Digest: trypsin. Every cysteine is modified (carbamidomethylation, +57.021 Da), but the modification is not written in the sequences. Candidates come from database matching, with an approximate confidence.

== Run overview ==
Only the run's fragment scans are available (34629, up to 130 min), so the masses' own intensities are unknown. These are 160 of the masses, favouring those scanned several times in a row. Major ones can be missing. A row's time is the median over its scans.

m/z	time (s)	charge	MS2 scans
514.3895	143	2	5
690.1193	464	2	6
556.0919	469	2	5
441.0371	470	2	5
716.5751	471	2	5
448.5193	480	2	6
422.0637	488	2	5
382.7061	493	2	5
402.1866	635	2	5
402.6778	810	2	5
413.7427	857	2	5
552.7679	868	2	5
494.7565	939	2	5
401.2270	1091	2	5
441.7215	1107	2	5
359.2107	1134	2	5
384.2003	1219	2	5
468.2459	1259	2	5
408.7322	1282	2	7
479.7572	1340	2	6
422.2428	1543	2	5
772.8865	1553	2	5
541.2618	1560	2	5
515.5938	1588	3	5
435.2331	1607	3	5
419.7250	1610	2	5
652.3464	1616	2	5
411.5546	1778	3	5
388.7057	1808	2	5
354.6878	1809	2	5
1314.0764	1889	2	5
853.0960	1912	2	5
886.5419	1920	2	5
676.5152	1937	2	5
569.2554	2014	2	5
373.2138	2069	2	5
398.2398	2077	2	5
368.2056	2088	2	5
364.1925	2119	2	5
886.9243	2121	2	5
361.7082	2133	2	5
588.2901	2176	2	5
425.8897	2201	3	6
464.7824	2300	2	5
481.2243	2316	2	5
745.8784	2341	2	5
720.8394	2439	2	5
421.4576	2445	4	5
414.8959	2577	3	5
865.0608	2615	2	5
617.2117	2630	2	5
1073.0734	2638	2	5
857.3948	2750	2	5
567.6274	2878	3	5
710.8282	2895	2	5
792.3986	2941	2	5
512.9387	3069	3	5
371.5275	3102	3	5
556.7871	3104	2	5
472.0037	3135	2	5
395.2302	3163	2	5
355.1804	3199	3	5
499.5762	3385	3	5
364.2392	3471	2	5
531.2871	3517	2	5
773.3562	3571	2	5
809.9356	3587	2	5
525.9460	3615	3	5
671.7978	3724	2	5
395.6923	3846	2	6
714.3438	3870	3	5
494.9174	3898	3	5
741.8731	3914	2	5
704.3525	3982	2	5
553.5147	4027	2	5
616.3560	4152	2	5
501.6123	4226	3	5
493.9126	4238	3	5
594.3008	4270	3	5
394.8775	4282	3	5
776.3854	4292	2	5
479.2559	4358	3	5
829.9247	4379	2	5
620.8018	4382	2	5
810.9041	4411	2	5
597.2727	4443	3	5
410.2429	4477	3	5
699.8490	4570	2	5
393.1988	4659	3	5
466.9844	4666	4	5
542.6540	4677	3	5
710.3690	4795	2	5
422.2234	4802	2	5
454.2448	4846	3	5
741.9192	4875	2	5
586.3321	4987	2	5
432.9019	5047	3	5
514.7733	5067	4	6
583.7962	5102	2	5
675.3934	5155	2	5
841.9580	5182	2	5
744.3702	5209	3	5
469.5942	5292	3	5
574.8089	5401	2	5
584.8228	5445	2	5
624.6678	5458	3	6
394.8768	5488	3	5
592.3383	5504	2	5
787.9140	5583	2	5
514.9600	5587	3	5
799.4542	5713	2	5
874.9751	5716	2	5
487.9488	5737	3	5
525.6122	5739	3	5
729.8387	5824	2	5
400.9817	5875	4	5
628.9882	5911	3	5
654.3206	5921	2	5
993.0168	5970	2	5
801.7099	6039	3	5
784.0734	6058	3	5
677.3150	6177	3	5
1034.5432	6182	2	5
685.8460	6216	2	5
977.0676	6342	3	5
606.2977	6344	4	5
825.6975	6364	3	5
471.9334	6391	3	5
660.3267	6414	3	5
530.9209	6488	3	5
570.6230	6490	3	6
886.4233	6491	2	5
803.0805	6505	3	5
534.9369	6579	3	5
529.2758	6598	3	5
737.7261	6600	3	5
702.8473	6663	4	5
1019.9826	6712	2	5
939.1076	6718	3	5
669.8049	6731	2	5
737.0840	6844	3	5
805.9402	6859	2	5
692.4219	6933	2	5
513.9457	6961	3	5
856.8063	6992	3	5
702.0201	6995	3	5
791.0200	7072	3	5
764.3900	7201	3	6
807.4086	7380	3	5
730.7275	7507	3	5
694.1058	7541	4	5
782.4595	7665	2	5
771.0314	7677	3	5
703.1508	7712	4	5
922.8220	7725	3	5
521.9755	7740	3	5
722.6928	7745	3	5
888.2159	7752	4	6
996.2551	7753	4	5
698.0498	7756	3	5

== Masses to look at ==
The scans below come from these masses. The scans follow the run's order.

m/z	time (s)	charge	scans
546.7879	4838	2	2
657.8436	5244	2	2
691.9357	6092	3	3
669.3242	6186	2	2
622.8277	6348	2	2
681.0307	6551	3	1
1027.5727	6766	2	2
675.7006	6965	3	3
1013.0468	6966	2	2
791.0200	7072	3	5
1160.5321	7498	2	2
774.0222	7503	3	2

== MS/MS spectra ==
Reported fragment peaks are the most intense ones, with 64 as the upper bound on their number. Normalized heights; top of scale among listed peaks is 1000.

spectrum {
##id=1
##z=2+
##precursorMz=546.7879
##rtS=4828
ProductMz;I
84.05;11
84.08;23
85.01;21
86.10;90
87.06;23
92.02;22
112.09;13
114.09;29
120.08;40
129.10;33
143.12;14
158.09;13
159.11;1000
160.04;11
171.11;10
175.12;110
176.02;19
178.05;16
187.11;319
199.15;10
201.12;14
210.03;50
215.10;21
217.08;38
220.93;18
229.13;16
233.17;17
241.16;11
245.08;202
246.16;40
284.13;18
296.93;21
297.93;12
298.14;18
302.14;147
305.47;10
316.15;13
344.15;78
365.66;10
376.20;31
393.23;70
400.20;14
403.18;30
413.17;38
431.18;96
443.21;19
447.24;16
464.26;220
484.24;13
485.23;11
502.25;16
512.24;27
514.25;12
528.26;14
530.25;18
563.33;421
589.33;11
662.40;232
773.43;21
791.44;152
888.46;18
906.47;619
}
Sequences that fit:
* SVDEVVAFAR (prob. 0.99)
Peak annotations: {"159.11": "a2", "906.47": "y8", "563.33": "y5", "187.11": "b2", "662.40": "y6", "464.26": "y4", "245.08": "int(DE)", "791.44": "y7", "302.14": "b3", "175.12": "y1", "431.18": "b4", "344.15": "int(VDE)", "393.23": "y3", "120.08": "F immonium", "246.16": "y2", "217.08": "int(DE-CO)", "413.17": "b4-H2O", "376.20": "y3-NH3", "403.18": "a4", "512.24": "b5-H2O", "215.10": "int(VD)", "773.43": "y7-H2O", "443.21": "int(VDEV)", "284.13": "b3-H2O", "888.46": "y8-H2O", "530.25": "b5", "447.24": "y4-NH3", "229.13": "y2-NH3", "502.25": "a5", "143.12": "int(VA-CO)", "158.09": "y1-NH3", "112.09": "R-NH3 immonium", "84.05": "E-H2O immonium", "171.11": "int(VA)", "199.15": "int(VV)"}

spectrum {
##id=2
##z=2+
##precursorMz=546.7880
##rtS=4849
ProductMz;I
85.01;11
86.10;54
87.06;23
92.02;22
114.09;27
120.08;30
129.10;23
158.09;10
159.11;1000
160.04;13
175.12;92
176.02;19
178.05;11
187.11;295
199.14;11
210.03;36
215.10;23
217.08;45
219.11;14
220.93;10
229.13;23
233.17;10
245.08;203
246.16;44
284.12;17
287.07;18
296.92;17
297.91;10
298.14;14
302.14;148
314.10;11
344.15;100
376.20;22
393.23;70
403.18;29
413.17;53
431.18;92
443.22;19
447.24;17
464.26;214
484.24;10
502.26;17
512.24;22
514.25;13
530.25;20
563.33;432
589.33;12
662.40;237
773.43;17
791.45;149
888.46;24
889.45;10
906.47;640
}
Same precursor as scan 1 and at about the same time. The peaks in common include that scan's y1, y2, y3, y4, y5, y6, y7 and y8.
Sequences that fit:
* SVDEVVAFAR (prob. 0.99)
Peak annotations: {"159.11": "a2", "906.47": "y8", "563.33": "y5", "187.11": "b2", "662.40": "y6", "464.26": "y4", "245.08": "int(DE)", "791.45": "y7", "302.14": "b3", "344.15": "int(VDE)", "431.18": "b4", "175.12": "y1", "393.23": "y3", "413.17": "b4-H2O", "217.08": "int(DE-CO)", "246.16": "y2", "120.08": "F immonium", "403.18": "a4", "888.46": "y8-H2O", "215.10": "int(VD)", "229.13": "y2-NH3", "512.24": "b5-H2O", "376.20": "y3-NH3", "530.25": "b5", "443.22": "int(VDEV)", "284.12": "b3-H2O", "447.24": "y4-NH3", "773.43": "y7-H2O", "502.26": "a5", "219.11": "int(AF)", "199.14": "int(VV)", "889.45": "y8-NH3", "158.09": "y1-NH3"}

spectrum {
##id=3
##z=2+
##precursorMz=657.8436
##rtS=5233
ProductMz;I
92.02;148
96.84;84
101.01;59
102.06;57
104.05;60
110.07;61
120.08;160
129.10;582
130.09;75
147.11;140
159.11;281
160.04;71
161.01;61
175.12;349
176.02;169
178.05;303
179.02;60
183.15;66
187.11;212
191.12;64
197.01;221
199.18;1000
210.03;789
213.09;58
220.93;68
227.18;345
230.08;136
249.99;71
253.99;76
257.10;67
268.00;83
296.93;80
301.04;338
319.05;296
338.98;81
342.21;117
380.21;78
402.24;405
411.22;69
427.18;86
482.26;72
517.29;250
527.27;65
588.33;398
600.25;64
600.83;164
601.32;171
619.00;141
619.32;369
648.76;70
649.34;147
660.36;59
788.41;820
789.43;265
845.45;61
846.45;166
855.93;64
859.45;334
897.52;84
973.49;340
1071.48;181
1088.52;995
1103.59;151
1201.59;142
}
Sequences that fit:
* LLDNAEAAGWVR (prob. 0.99)
Peak annotations: {"199.18": "a2", "1088.52": "y10", "788.41": "y7", "588.33": "y5", "175.12": "y1", "227.18": "b2", "973.49": "y9", "859.45": "y8", "517.29": "y4", "649.34": "precursor-NH3++", "1201.59": "y11", "230.08": "int(DN)", "342.21": "b3", "102.06": "E immonium"}

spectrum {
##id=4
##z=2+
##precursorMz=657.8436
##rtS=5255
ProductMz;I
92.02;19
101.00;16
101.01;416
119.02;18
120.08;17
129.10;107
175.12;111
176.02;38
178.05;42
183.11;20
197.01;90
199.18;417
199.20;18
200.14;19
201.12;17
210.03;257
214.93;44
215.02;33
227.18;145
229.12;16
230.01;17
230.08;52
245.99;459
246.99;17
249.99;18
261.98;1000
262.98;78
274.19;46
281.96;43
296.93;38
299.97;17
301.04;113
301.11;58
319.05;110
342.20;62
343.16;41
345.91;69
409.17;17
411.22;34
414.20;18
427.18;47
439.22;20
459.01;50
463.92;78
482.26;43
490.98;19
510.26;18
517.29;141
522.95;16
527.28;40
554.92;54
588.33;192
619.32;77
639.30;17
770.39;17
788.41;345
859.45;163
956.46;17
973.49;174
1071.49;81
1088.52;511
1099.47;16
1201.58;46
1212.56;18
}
The same precursor as scan 3 and at about the same time. Recurring here: scan 3's b3, y1, y4, y5, y7, y8, y9 and y10.
Sequences that fit:
* LLDNAEAAGWVR (prob. 0.99)
Peak annotations: {"1088.52": "y10", "199.18": "a2", "788.41": "y7", "588.33": "y5", "973.49": "y9", "859.45": "y8", "227.18": "b2", "517.29": "y4", "175.12": "y1", "1071.49": "y10-NH3", "342.20": "b3", "301.11": "int(DNA)", "230.08": "int(DN)", "274.19": "y2", "343.16": "int(LDN)", "527.28": "b5", "439.22": "b4-NH3", "414.20": "int(LDNA)", "510.26": "b5-NH3", "201.12": "int(LD-CO)", "639.30": "b6-NH3", "956.46": "y9-NH3", "770.39": "y7-H2O", "229.12": "int(LD)"}

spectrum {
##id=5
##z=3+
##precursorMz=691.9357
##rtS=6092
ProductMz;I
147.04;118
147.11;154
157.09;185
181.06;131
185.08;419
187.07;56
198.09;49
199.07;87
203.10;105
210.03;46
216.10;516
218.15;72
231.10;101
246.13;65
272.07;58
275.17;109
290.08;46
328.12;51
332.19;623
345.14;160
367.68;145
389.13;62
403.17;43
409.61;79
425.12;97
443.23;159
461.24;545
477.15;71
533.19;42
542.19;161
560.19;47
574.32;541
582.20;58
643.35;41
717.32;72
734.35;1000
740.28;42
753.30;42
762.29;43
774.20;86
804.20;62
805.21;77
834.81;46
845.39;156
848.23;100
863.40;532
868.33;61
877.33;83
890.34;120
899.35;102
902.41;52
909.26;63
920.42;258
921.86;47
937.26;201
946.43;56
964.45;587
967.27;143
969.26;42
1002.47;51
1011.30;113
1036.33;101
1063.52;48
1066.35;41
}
Sequences that fit: no peptide assigned

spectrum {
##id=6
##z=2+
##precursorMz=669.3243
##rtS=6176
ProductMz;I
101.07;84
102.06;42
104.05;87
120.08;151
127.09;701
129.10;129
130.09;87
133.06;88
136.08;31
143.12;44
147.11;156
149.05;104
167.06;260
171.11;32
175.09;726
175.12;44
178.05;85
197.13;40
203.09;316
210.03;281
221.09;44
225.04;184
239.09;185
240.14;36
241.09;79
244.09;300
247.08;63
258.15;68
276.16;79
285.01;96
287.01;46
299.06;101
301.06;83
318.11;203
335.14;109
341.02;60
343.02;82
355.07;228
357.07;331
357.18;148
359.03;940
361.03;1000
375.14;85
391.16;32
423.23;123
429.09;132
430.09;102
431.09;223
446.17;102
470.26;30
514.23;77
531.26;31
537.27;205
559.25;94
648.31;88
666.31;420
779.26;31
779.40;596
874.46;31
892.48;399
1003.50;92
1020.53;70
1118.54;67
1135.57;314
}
Sequences that fit:
* AMDQLIENFEK (prob. 0.99)
Peak annotations: {"175.09": "a2", "779.40": "y6", "666.31": "y5", "892.48": "y7", "203.09": "b2", "1135.57": "y9", "537.27": "y4", "318.11": "b3", "147.11": "y1", "120.08": "F immonium", "357.18": "int(DQL)", "129.10": "y1-H2O", "423.23": "y3", "446.17": "b4", "559.25": "b5", "648.31": "y5-H2O", "104.05": "M immonium", "130.09": "y1-NH3", "375.14": "int(MDQ)", "101.07": "Q immonium", "276.16": "y2", "258.15": "y2-H2O", "1118.54": "y9-NH3", "102.06": "E immonium", "391.16": "int(ENF)", "531.26": "a5", "470.26": "int(DQLI)"}

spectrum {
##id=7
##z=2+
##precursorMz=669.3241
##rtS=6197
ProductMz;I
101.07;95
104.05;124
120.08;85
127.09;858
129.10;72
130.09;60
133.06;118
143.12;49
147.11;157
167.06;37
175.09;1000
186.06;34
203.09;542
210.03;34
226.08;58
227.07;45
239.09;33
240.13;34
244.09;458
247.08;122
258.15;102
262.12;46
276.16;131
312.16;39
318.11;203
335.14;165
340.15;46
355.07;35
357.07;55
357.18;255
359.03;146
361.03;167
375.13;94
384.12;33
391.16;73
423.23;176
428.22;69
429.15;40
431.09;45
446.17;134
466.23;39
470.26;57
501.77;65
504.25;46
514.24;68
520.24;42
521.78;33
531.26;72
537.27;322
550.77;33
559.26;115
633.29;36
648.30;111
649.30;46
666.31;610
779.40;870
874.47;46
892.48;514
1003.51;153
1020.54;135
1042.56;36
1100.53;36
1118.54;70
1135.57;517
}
The same precursor as scan 6 and at about the same time. Recurring here: that scan's y1, y2, y3, y4, y5, y6, y7 and y9.
Sequences that fit:
* AMDQLIENFEK (prob. 0.99)
Peak annotations: {"175.09": "a2", "779.40": "y6", "666.31": "y5", "203.09": "b2", "1135.57": "y9", "892.48": "y7", "244.09": "int(DQ)", "537.27": "y4", "357.18": "int(DQL)", "318.11": "b3", "423.23": "y3", "147.11": "y1", "1003.51": "y8-NH3", "1020.54": "y8", "446.17": "b4", "276.16": "y2", "104.05": "M immonium", "247.08": "int(MD)", "559.26": "b5", "648.30": "y5-H2O", "258.15": "y2-H2O", "101.07": "Q immonium", "375.13": "int(MDQ)", "120.08": "F immonium", "391.16": "int(ENF)", "129.10": "y1-H2O", "531.26": "a5", "1118.54": "y9-NH3", "501.77": "y8-H2O++", "130.09": "y1-NH3", "470.26": "int(DQLI)", "504.25": "int(IENF)", "874.47": "y7-H2O", "262.12": "int(NF)", "520.24": "y4-NH3", "429.15": "b4-NH3"}

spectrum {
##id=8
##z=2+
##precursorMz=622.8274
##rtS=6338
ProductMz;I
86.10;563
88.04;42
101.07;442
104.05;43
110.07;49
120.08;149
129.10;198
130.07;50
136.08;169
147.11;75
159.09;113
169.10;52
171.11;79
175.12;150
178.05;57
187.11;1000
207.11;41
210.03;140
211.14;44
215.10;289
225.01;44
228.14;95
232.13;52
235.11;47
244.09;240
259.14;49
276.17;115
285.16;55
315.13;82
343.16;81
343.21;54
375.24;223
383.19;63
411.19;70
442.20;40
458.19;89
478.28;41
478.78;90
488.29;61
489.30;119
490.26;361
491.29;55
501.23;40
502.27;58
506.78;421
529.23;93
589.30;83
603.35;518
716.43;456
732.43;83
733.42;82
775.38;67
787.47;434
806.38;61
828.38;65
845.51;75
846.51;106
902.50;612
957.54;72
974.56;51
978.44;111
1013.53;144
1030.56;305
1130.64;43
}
Sequences that fit:
* DVQDALLDVTR (prob. 0.99)
Peak annotations: {"187.11": "a2", "902.50": "y8", "86.10": "L/I immonium", "603.35": "y5", "716.43": "y6", "101.07": "Q immonium", "787.47": "y7", "506.78": "y9-H2O++", "490.26": "y4", "1030.56": "y9", "215.10": "b2", "244.09": "int(QD)", "375.24": "y3", "175.12": "y1", "1013.53": "y9-NH3", "276.17": "y2", "228.14": "int(VQ)", "529.23": "b5", "458.19": "b4", "315.13": "int(QDA)", "343.16": "b3", "259.14": "y2-NH3", "88.04": "a1", "501.23": "a5"}

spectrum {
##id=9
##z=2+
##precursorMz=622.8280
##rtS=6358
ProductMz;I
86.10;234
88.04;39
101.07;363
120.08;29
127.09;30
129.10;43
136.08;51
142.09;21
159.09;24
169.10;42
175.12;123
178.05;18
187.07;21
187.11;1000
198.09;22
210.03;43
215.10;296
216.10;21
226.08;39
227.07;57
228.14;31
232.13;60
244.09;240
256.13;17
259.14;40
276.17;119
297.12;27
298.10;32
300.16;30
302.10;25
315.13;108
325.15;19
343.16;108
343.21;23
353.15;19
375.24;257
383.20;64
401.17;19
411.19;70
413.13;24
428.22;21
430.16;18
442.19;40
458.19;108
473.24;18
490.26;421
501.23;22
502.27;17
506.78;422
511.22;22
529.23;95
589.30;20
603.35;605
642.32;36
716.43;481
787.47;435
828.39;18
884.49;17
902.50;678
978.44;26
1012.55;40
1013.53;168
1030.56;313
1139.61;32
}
Same precursor as scan 8 and at about the same time. The peaks in common include scan 8's y2, y3, y4, y5, y6, y7, y8 and y9.
Sequences that fit:
* DVQDALLDVTR (prob. 0.99)
Peak annotations: {"187.11": "a2", "902.50": "y8", "603.35": "y5", "716.43": "y6", "787.47": "y7", "506.78": "y9-H2O++", "490.26": "y4", "101.07": "Q immonium", "1030.56": "y9", "215.10": "b2", "375.24": "y3", "244.09": "int(QD)", "86.10": "L/I immonium", "1013.53": "y9-NH3", "175.12": "y1", "276.17": "y2", "343.16": "b3", "315.13": "int(QDA)", "458.19": "b4", "529.23": "b5", "1012.55": "y9-H2O", "259.14": "y2-NH3", "88.04": "a1", "642.32": "b6", "228.14": "int(VQ)", "300.16": "int(DAL)", "511.22": "b5-H2O", "501.23": "a5", "428.22": "int(QDAL)", "216.10": "int(QD-CO)", "187.07": "int(DA)", "325.15": "b3-H2O", "473.24": "y4-NH3", "884.49": "y8-H2O"}

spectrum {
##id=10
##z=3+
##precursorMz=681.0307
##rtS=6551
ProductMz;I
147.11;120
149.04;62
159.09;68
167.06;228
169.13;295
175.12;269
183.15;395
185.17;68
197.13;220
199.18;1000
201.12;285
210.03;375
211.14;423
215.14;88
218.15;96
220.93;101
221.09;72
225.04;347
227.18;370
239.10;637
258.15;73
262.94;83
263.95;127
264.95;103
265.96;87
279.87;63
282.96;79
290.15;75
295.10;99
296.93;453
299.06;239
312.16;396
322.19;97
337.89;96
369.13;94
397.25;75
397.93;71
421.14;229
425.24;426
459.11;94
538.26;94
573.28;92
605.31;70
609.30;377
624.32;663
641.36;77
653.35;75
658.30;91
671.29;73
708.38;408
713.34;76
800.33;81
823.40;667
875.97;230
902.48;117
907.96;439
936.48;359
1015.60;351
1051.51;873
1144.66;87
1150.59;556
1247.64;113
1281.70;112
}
Sequences that fit:
* ILSDM[+15.9949]AIHEPQAFAALVAK (prob. 0.90)
Peak annotations: {"199.18": "a2", "907.96": "y17++", "227.18": "b2", "1015.60": "y10", "201.12": "y2-NH3", "875.97": "y17-CH4SO++", "147.11": "y1", "1281.70": "y12", "218.15": "y2"}
Probably co-isolated: LPVDIDVASEFR [z=2] - y1 175.12, b2 211.14, y2 322.19, b4 425.24, y4 538.26, y5 609.30, b6 653.35, y7 823.40, y8 936.48, y9 1051.51, y11 1247.64

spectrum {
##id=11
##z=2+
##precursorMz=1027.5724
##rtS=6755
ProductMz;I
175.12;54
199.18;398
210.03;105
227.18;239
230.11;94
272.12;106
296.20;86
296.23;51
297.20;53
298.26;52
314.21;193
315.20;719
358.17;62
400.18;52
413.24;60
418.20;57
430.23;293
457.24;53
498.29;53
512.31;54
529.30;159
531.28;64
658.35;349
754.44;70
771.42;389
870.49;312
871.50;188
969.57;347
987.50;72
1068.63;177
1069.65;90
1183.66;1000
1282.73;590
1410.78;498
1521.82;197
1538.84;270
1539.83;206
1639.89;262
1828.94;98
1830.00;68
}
Sequences that fit:
* ILSTTQQVDVVVLEVDPAK (prob. 0.99)
Peak annotations: {"1183.66": "y11", "315.20": "y3", "1282.73": "y12", "1410.78": "y13", "199.18": "a2", "771.42": "y7", "658.35": "y6", "969.57": "y9", "870.49": "y8", "430.23": "y4", "1538.84": "y14", "1639.89": "y15", "227.18": "b2", "1521.82": "y14-NH3", "314.21": "b3", "871.50": "b8", "1068.63": "y10", "529.30": "y5", "230.11": "int(TQ)", "296.20": "b3-H2O", "358.17": "int(TQQ)", "413.24": "int(VDVV)", "418.20": "int(STTQ)", "498.29": "b5-H2O"}

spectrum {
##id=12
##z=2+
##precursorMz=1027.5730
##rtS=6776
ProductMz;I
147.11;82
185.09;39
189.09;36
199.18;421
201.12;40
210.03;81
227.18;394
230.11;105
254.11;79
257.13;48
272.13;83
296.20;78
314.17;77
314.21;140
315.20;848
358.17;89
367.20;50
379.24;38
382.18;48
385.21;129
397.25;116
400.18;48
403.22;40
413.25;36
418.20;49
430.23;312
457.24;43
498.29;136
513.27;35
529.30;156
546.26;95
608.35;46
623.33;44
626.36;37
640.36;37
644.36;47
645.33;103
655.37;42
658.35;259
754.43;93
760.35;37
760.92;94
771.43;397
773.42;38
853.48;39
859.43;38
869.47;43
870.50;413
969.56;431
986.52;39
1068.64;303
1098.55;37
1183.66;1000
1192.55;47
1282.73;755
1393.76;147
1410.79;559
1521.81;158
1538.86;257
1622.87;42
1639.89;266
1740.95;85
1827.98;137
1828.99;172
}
The same precursor as scan 11 and at about the same time. The peaks in common include that scan's y8, y9, y10, y11, y12, y13, y14 and y15.
Sequences that fit:
* ILSTTQQVDVVVLEVDPAK (prob. 0.99)
Peak annotations: {"1183.66": "y11", "315.20": "y3", "1282.73": "y12", "1410.79": "y13", "969.56": "y9", "199.18": "a2", "870.50": "y8", "771.43": "y7", "227.18": "b2", "430.23": "y4", "1068.64": "y10", "1639.89": "y15", "658.35": "y6", "1538.86": "y14", "1828.99": "y17 isotope", "1521.81": "y14-NH3", "529.30": "y5", "1393.76": "y13-NH3", "314.21": "b3", "1827.98": "y17", "498.29": "b5-H2O", "397.25": "b4-H2O", "230.11": "int(TQ)", "760.92": "y14-H2O++", "358.17": "int(TQQ)", "1740.95": "y16", "147.11": "y1", "296.20": "b3-H2O", "314.17": "int(VDV)", "418.20": "int(STTQ)", "257.13": "int(QQ)", "644.36": "b6", "1622.87": "y15-NH3", "201.12": "y2-NH3", "403.22": "int(LSTT)", "986.52": "b9", "853.48": "b8-H2O", "626.36": "b6-H2O", "189.09": "int(ST)"}

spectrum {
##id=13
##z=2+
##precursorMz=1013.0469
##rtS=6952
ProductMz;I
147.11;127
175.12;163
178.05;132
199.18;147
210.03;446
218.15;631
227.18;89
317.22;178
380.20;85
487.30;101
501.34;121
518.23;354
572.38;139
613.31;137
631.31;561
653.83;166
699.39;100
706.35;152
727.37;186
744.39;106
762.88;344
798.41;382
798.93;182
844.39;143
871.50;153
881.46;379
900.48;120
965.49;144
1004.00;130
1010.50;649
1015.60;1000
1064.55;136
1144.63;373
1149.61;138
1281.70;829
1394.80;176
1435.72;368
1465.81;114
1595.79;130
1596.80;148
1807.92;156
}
Compared with scan 10, this peptide measures about 15.99 Da lighter. The peaks in common include that scan's b2, y1, y2, y10 and y12.
Sequences that fit:
* ILSDMAIHEPQAFAALVAK (prob. 0.99)
Peak annotations: {"1015.60": "y10", "1281.70": "y12", "1010.50": "b9", "218.15": "y2", "631.31": "b6", "798.41": "b15++", "881.46": "b8", "1144.63": "y11", "1435.72": "b13-H2O", "762.88": "b14++", "727.37": "b13++", "798.93": "y15++", "317.22": "y3", "1394.80": "y13", "653.83": "b12++", "1807.92": "b17", "1596.80": "b15 isotope", "199.18": "a2", "572.38": "y6", "613.31": "b6-H2O", "1595.79": "b15", "147.11": "y1", "501.34": "y5", "1465.81": "y14", "744.39": "b7", "227.18": "b2", "380.20": "int(IHE)"}

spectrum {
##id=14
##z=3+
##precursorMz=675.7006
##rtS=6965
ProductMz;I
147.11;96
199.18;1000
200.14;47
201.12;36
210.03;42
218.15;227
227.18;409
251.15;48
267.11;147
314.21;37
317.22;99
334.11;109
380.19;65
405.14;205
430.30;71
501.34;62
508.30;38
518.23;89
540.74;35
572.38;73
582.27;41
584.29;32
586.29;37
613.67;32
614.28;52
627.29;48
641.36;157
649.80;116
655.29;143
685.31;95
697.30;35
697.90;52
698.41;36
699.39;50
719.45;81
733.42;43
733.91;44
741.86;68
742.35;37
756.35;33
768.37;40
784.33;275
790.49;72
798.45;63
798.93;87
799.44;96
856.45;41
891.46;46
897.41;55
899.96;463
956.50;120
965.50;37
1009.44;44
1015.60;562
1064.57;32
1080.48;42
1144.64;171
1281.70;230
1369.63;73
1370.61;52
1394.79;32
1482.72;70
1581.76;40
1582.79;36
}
The same neutral mass as scan 13, in a different charge state and at about the same time. Shared peaks include scan 13's y3, y5, y6, y10, y11, y12, y13 and y15++.
Sequences that fit:
* ILSDMAIHEPQAFAALVAK (prob. 0.99)
Peak annotations: {"199.18": "a2", "1015.60": "y10", "899.96": "y17++", "227.18": "b2", "1281.70": "y12", "218.15": "y2", "405.14": "int(SDMA)", "1144.64": "y11", "641.36": "y12++", "267.11": "int(HE)", "956.50": "y18++", "334.11": "int(SDM)", "317.22": "y3", "147.11": "y1", "798.93": "y15++", "719.45": "y7", "572.38": "y6", "790.49": "y8", "430.30": "y4", "380.19": "int(IHE)", "501.34": "y5", "697.90": "y13++", "251.15": "int(IH)", "200.14": "y2-H2O", "891.46": "y17-NH3++", "733.42": "y14++", "856.45": "y16++", "508.30": "y10++", "314.21": "b3", "201.12": "y2-NH3", "1394.79": "y13"}

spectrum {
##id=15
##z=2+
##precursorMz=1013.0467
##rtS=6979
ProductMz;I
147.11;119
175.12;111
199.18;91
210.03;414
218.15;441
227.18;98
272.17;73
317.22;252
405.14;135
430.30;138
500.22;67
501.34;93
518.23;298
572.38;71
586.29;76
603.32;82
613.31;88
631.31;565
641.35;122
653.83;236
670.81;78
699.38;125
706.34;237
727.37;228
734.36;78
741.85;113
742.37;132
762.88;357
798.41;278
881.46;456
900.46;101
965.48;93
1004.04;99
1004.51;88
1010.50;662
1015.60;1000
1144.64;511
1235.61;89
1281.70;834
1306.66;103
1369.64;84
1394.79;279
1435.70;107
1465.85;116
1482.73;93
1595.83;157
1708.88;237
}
The same precursor as scan 13 and at about the same time. Recurring here: that scan's y2, y3, y5, y6, y10, y11, y12 and y13.
Sequences that fit:
* ILSDMAIHEPQAFAALVAK (prob. 0.99)
Peak annotations: {"1015.60": "y10", "1281.70": "y12", "1010.50": "b9", "631.31": "b6", "1144.64": "y11", "881.46": "b8", "218.15": "y2", "762.88": "b14++", "1394.79": "y13", "798.41": "b15++", "317.22": "y3", "1708.88": "b16", "653.83": "b12++", "727.37": "b13++", "430.30": "y4", "405.14": "int(SDMA)", "641.35": "y12++", "147.11": "y1", "1465.85": "y14", "1435.70": "b13-H2O", "1306.66": "b12", "1004.04": "precursor-H2O++", "227.18": "b2", "501.34": "y5", "199.18": "a2", "1235.61": "b11", "613.31": "b6-H2O", "603.32": "a6", "572.38": "y6"}

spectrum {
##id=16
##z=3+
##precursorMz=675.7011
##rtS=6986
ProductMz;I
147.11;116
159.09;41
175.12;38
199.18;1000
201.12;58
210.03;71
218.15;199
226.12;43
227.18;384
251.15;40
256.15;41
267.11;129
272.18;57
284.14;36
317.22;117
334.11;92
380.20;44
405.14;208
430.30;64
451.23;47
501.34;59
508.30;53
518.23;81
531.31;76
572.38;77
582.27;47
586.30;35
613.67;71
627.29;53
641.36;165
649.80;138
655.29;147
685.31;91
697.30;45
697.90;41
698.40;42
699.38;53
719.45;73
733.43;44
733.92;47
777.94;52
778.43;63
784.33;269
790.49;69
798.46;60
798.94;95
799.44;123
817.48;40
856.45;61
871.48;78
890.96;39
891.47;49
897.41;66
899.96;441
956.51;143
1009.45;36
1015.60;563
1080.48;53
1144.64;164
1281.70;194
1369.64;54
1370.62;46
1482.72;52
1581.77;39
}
The same precursor as scan 14 and at about the same time. Shared peaks include that scan's y11, y12, y12++, y13++, y15++, y16++, y17++ and y18++.
Sequences that fit:
* ILSDMAIHEPQAFAALVAK (prob. 0.99)
Peak annotations: {"199.18": "a2", "1015.60": "y10", "899.96": "y17++", "227.18": "b2", "405.14": "int(SDMA)", "218.15": "y2", "1281.70": "y12", "641.36": "y12++", "1144.64": "y11", "956.51": "y18++", "267.11": "int(HE)", "799.44": "y15++ isotope", "317.22": "y3", "147.11": "y1", "798.94": "y15++", "334.11": "int(SDM)", "572.38": "y6", "719.45": "y7", "790.49": "y8", "430.30": "y4", "856.45": "y16++", "501.34": "y5", "201.12": "y2-NH3", "508.30": "y10++", "891.47": "y17-H2O++ isotope", "451.23": "int(AIHE)", "380.20": "int(IHE)", "226.12": "int(PQ)", "698.40": "y13++ isotope", "697.90": "y13++", "251.15": "int(IH)", "890.96": "y17-H2O++", "586.30": "int(PQAFAA)"}

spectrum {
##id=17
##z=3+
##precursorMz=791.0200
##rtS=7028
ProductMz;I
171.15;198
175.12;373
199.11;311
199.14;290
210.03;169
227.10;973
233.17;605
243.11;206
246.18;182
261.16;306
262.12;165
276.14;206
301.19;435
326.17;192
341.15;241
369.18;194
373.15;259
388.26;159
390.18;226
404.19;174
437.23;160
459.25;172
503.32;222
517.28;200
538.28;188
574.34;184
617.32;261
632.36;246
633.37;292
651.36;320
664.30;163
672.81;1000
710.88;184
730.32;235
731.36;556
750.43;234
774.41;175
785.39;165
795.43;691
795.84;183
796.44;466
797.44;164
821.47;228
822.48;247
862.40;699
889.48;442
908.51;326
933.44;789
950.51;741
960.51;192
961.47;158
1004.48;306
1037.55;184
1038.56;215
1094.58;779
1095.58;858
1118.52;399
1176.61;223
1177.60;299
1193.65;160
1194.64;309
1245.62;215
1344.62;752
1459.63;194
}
Sequences that fit:
* LFQNFMMDPENAAMNSAFHR (prob. 0.99)
Peak annotations: {"672.81": "y12++", "933.44": "y8", "1344.62": "y12", "862.40": "y7", "233.17": "a2", "731.36": "y6", "1118.52": "y10", "175.12": "y1", "261.16": "b2", "1004.48": "y9", "617.32": "y5", "341.15": "int(PEN)", "730.32": "y13++", "390.18": "int(FQN)", "795.84": "y14++", "459.25": "y3", "664.30": "y12-NH3++"}
Probably co-isolated: WIHTIVAEPEVGEIYEGTVVK [z=3] - y2 246.18, b3 437.23, y5 503.32, b4 538.28, y6 632.36, b5 651.36, b6 750.43, y7 795.43, b7 821.47, y8 908.51, b8 950.51, y9 1037.55, y10 1094.58, b10 1176.61, y11 1193.65

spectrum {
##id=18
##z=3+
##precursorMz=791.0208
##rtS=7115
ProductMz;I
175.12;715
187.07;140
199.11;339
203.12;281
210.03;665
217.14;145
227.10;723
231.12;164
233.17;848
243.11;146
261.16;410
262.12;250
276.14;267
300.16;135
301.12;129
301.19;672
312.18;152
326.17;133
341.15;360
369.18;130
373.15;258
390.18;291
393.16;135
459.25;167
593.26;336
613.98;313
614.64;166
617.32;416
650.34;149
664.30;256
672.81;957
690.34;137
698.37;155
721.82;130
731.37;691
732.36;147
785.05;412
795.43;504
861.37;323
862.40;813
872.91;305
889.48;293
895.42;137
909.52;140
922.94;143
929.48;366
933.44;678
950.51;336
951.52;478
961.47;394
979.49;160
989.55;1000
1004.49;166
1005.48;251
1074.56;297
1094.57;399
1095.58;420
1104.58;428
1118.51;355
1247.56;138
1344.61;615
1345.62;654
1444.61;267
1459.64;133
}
Same precursor as scan 17. The peaks in common include scan 17's y5, y6, y7, y8, y9, y10, y12 and y12++.
Sequences that fit:
* LFQNFMMDPENAAMNSAFHR (prob. 0.99)
Peak annotations: {"672.81": "y12++", "233.17": "a2", "862.40": "y7", "175.12": "y1", "731.37": "y6", "933.44": "y8", "1345.62": "y12 isotope", "1344.61": "y12", "617.32": "y5", "261.16": "b2", "341.15": "int(PEN)", "1118.51": "y10", "861.37": "y15++", "390.18": "int(FQN)", "664.30": "y12-NH3++", "459.25": "y3", "1004.49": "y9", "312.18": "y2", "650.34": "b5", "1247.56": "y11", "300.16": "y5-H2O++", "393.16": "int(NFM)", "1459.64": "y13", "721.82": "y13-NH3++"}

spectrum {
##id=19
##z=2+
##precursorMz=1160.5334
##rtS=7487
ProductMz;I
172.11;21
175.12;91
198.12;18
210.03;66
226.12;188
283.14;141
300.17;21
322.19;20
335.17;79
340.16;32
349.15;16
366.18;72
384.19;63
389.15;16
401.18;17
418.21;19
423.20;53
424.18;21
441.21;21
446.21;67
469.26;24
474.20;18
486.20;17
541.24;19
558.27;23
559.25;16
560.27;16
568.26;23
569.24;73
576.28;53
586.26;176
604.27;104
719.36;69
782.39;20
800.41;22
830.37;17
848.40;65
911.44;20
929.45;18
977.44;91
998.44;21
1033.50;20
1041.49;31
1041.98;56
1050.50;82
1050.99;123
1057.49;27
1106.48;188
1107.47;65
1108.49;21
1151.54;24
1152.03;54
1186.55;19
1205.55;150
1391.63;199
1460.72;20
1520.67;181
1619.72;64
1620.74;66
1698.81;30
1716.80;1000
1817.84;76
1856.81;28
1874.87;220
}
Sequences that fit:
* YGPQGTPVEWVEEESYFFR (prob. 0.99)
Peak annotations: {"1716.80": "y13", "1874.87": "y15", "1391.63": "y10", "1106.48": "y8", "226.12": "int(PQ)", "1520.67": "y11", "586.26": "b6-H2O", "1205.55": "y9", "283.14": "int(GPQ)", "1050.99": "y17++ isotope", "604.27": "b6", "175.12": "y1", "977.44": "y7", "1050.50": "y17++", "1817.84": "y14", "719.36": "y5", "446.21": "b4", "848.40": "y6", "384.19": "int(PQGT)", "1041.98": "y17-NH3++", "1152.03": "precursor-NH3++", "576.28": "a6", "340.16": "int(GPQG)", "1041.49": "y17-H2O++", "1698.81": "y13-H2O", "1151.54": "precursor-H2O++", "469.26": "y3", "800.41": "b8", "322.19": "y2", "911.44": "b9-H2O", "782.39": "b8-H2O", "418.21": "a4", "198.12": "int(PQ-CO)", "929.45": "b9", "486.20": "b5-NH3"}

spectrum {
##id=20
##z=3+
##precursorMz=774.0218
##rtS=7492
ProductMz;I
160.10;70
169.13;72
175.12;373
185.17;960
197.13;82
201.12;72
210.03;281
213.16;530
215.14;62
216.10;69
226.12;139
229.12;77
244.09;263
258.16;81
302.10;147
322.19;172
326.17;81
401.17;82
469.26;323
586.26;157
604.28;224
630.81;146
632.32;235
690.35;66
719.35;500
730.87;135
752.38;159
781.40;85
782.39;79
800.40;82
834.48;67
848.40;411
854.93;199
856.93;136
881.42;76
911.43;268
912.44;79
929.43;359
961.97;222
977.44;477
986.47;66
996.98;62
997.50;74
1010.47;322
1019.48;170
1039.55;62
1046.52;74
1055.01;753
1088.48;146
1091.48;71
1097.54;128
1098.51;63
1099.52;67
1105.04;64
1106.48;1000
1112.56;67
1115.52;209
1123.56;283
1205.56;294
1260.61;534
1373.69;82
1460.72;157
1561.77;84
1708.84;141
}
Same neutral mass as scan 19, in a different charge state and at about the same time. Shared peaks include that scan's y1, y2, y3, y5, y6, y7, y8 and y9.
Sequences that fit:
* YGPQGTPVEWVEEESYFFR (prob. 0.99)
Peak annotations: {"1106.48": "y8", "719.35": "y5", "977.44": "y7", "848.40": "y6", "175.12": "y1", "929.43": "b9", "469.26": "y3", "1205.56": "y9", "911.43": "b9-H2O", "632.32": "y4", "604.28": "b6", "1115.52": "b10", "322.19": "y2", "586.26": "b6-H2O", "1088.48": "y8-H2O", "226.12": "int(PQ)", "197.13": "int(PV)", "800.40": "b8", "326.17": "int(PVE)", "782.39": "b8-H2O", "229.12": "int(VE)", "169.13": "int(PV-CO)", "201.12": "int(VE-CO)"}
Probably co-isolated: IVADDVFTSIHIEEFEVMAR [z=3] - b2 213.16, y6 752.38, y7 881.42, y8 1010.47, y9 1123.56, y10 1260.61, y11 1373.69, y12 1460.72, y13 1561.77, y14 1708.84

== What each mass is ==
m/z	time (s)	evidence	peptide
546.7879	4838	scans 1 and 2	SVDEVVAFAR
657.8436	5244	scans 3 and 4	LLDNAEAAGWVR
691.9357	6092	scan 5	not assigned
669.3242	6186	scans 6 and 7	AMDQLIENFEK
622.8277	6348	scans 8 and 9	DVQDALLDVTR
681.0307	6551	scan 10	ILSDM[+15.9949]AIHEPQAFAALVAK
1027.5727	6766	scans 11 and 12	ILSTTQQVDVVVLEVDPAK
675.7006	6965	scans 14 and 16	ILSDMAIHEPQAFAALVAK
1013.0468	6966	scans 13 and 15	ILSDMAIHEPQAFAALVAK
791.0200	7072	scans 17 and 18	LFQNFMMDPENAAMNSAFHR
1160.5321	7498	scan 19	YGPQGTPVEWVEEESYFFR
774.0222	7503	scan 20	YGPQGTPVEWVEEESYFFR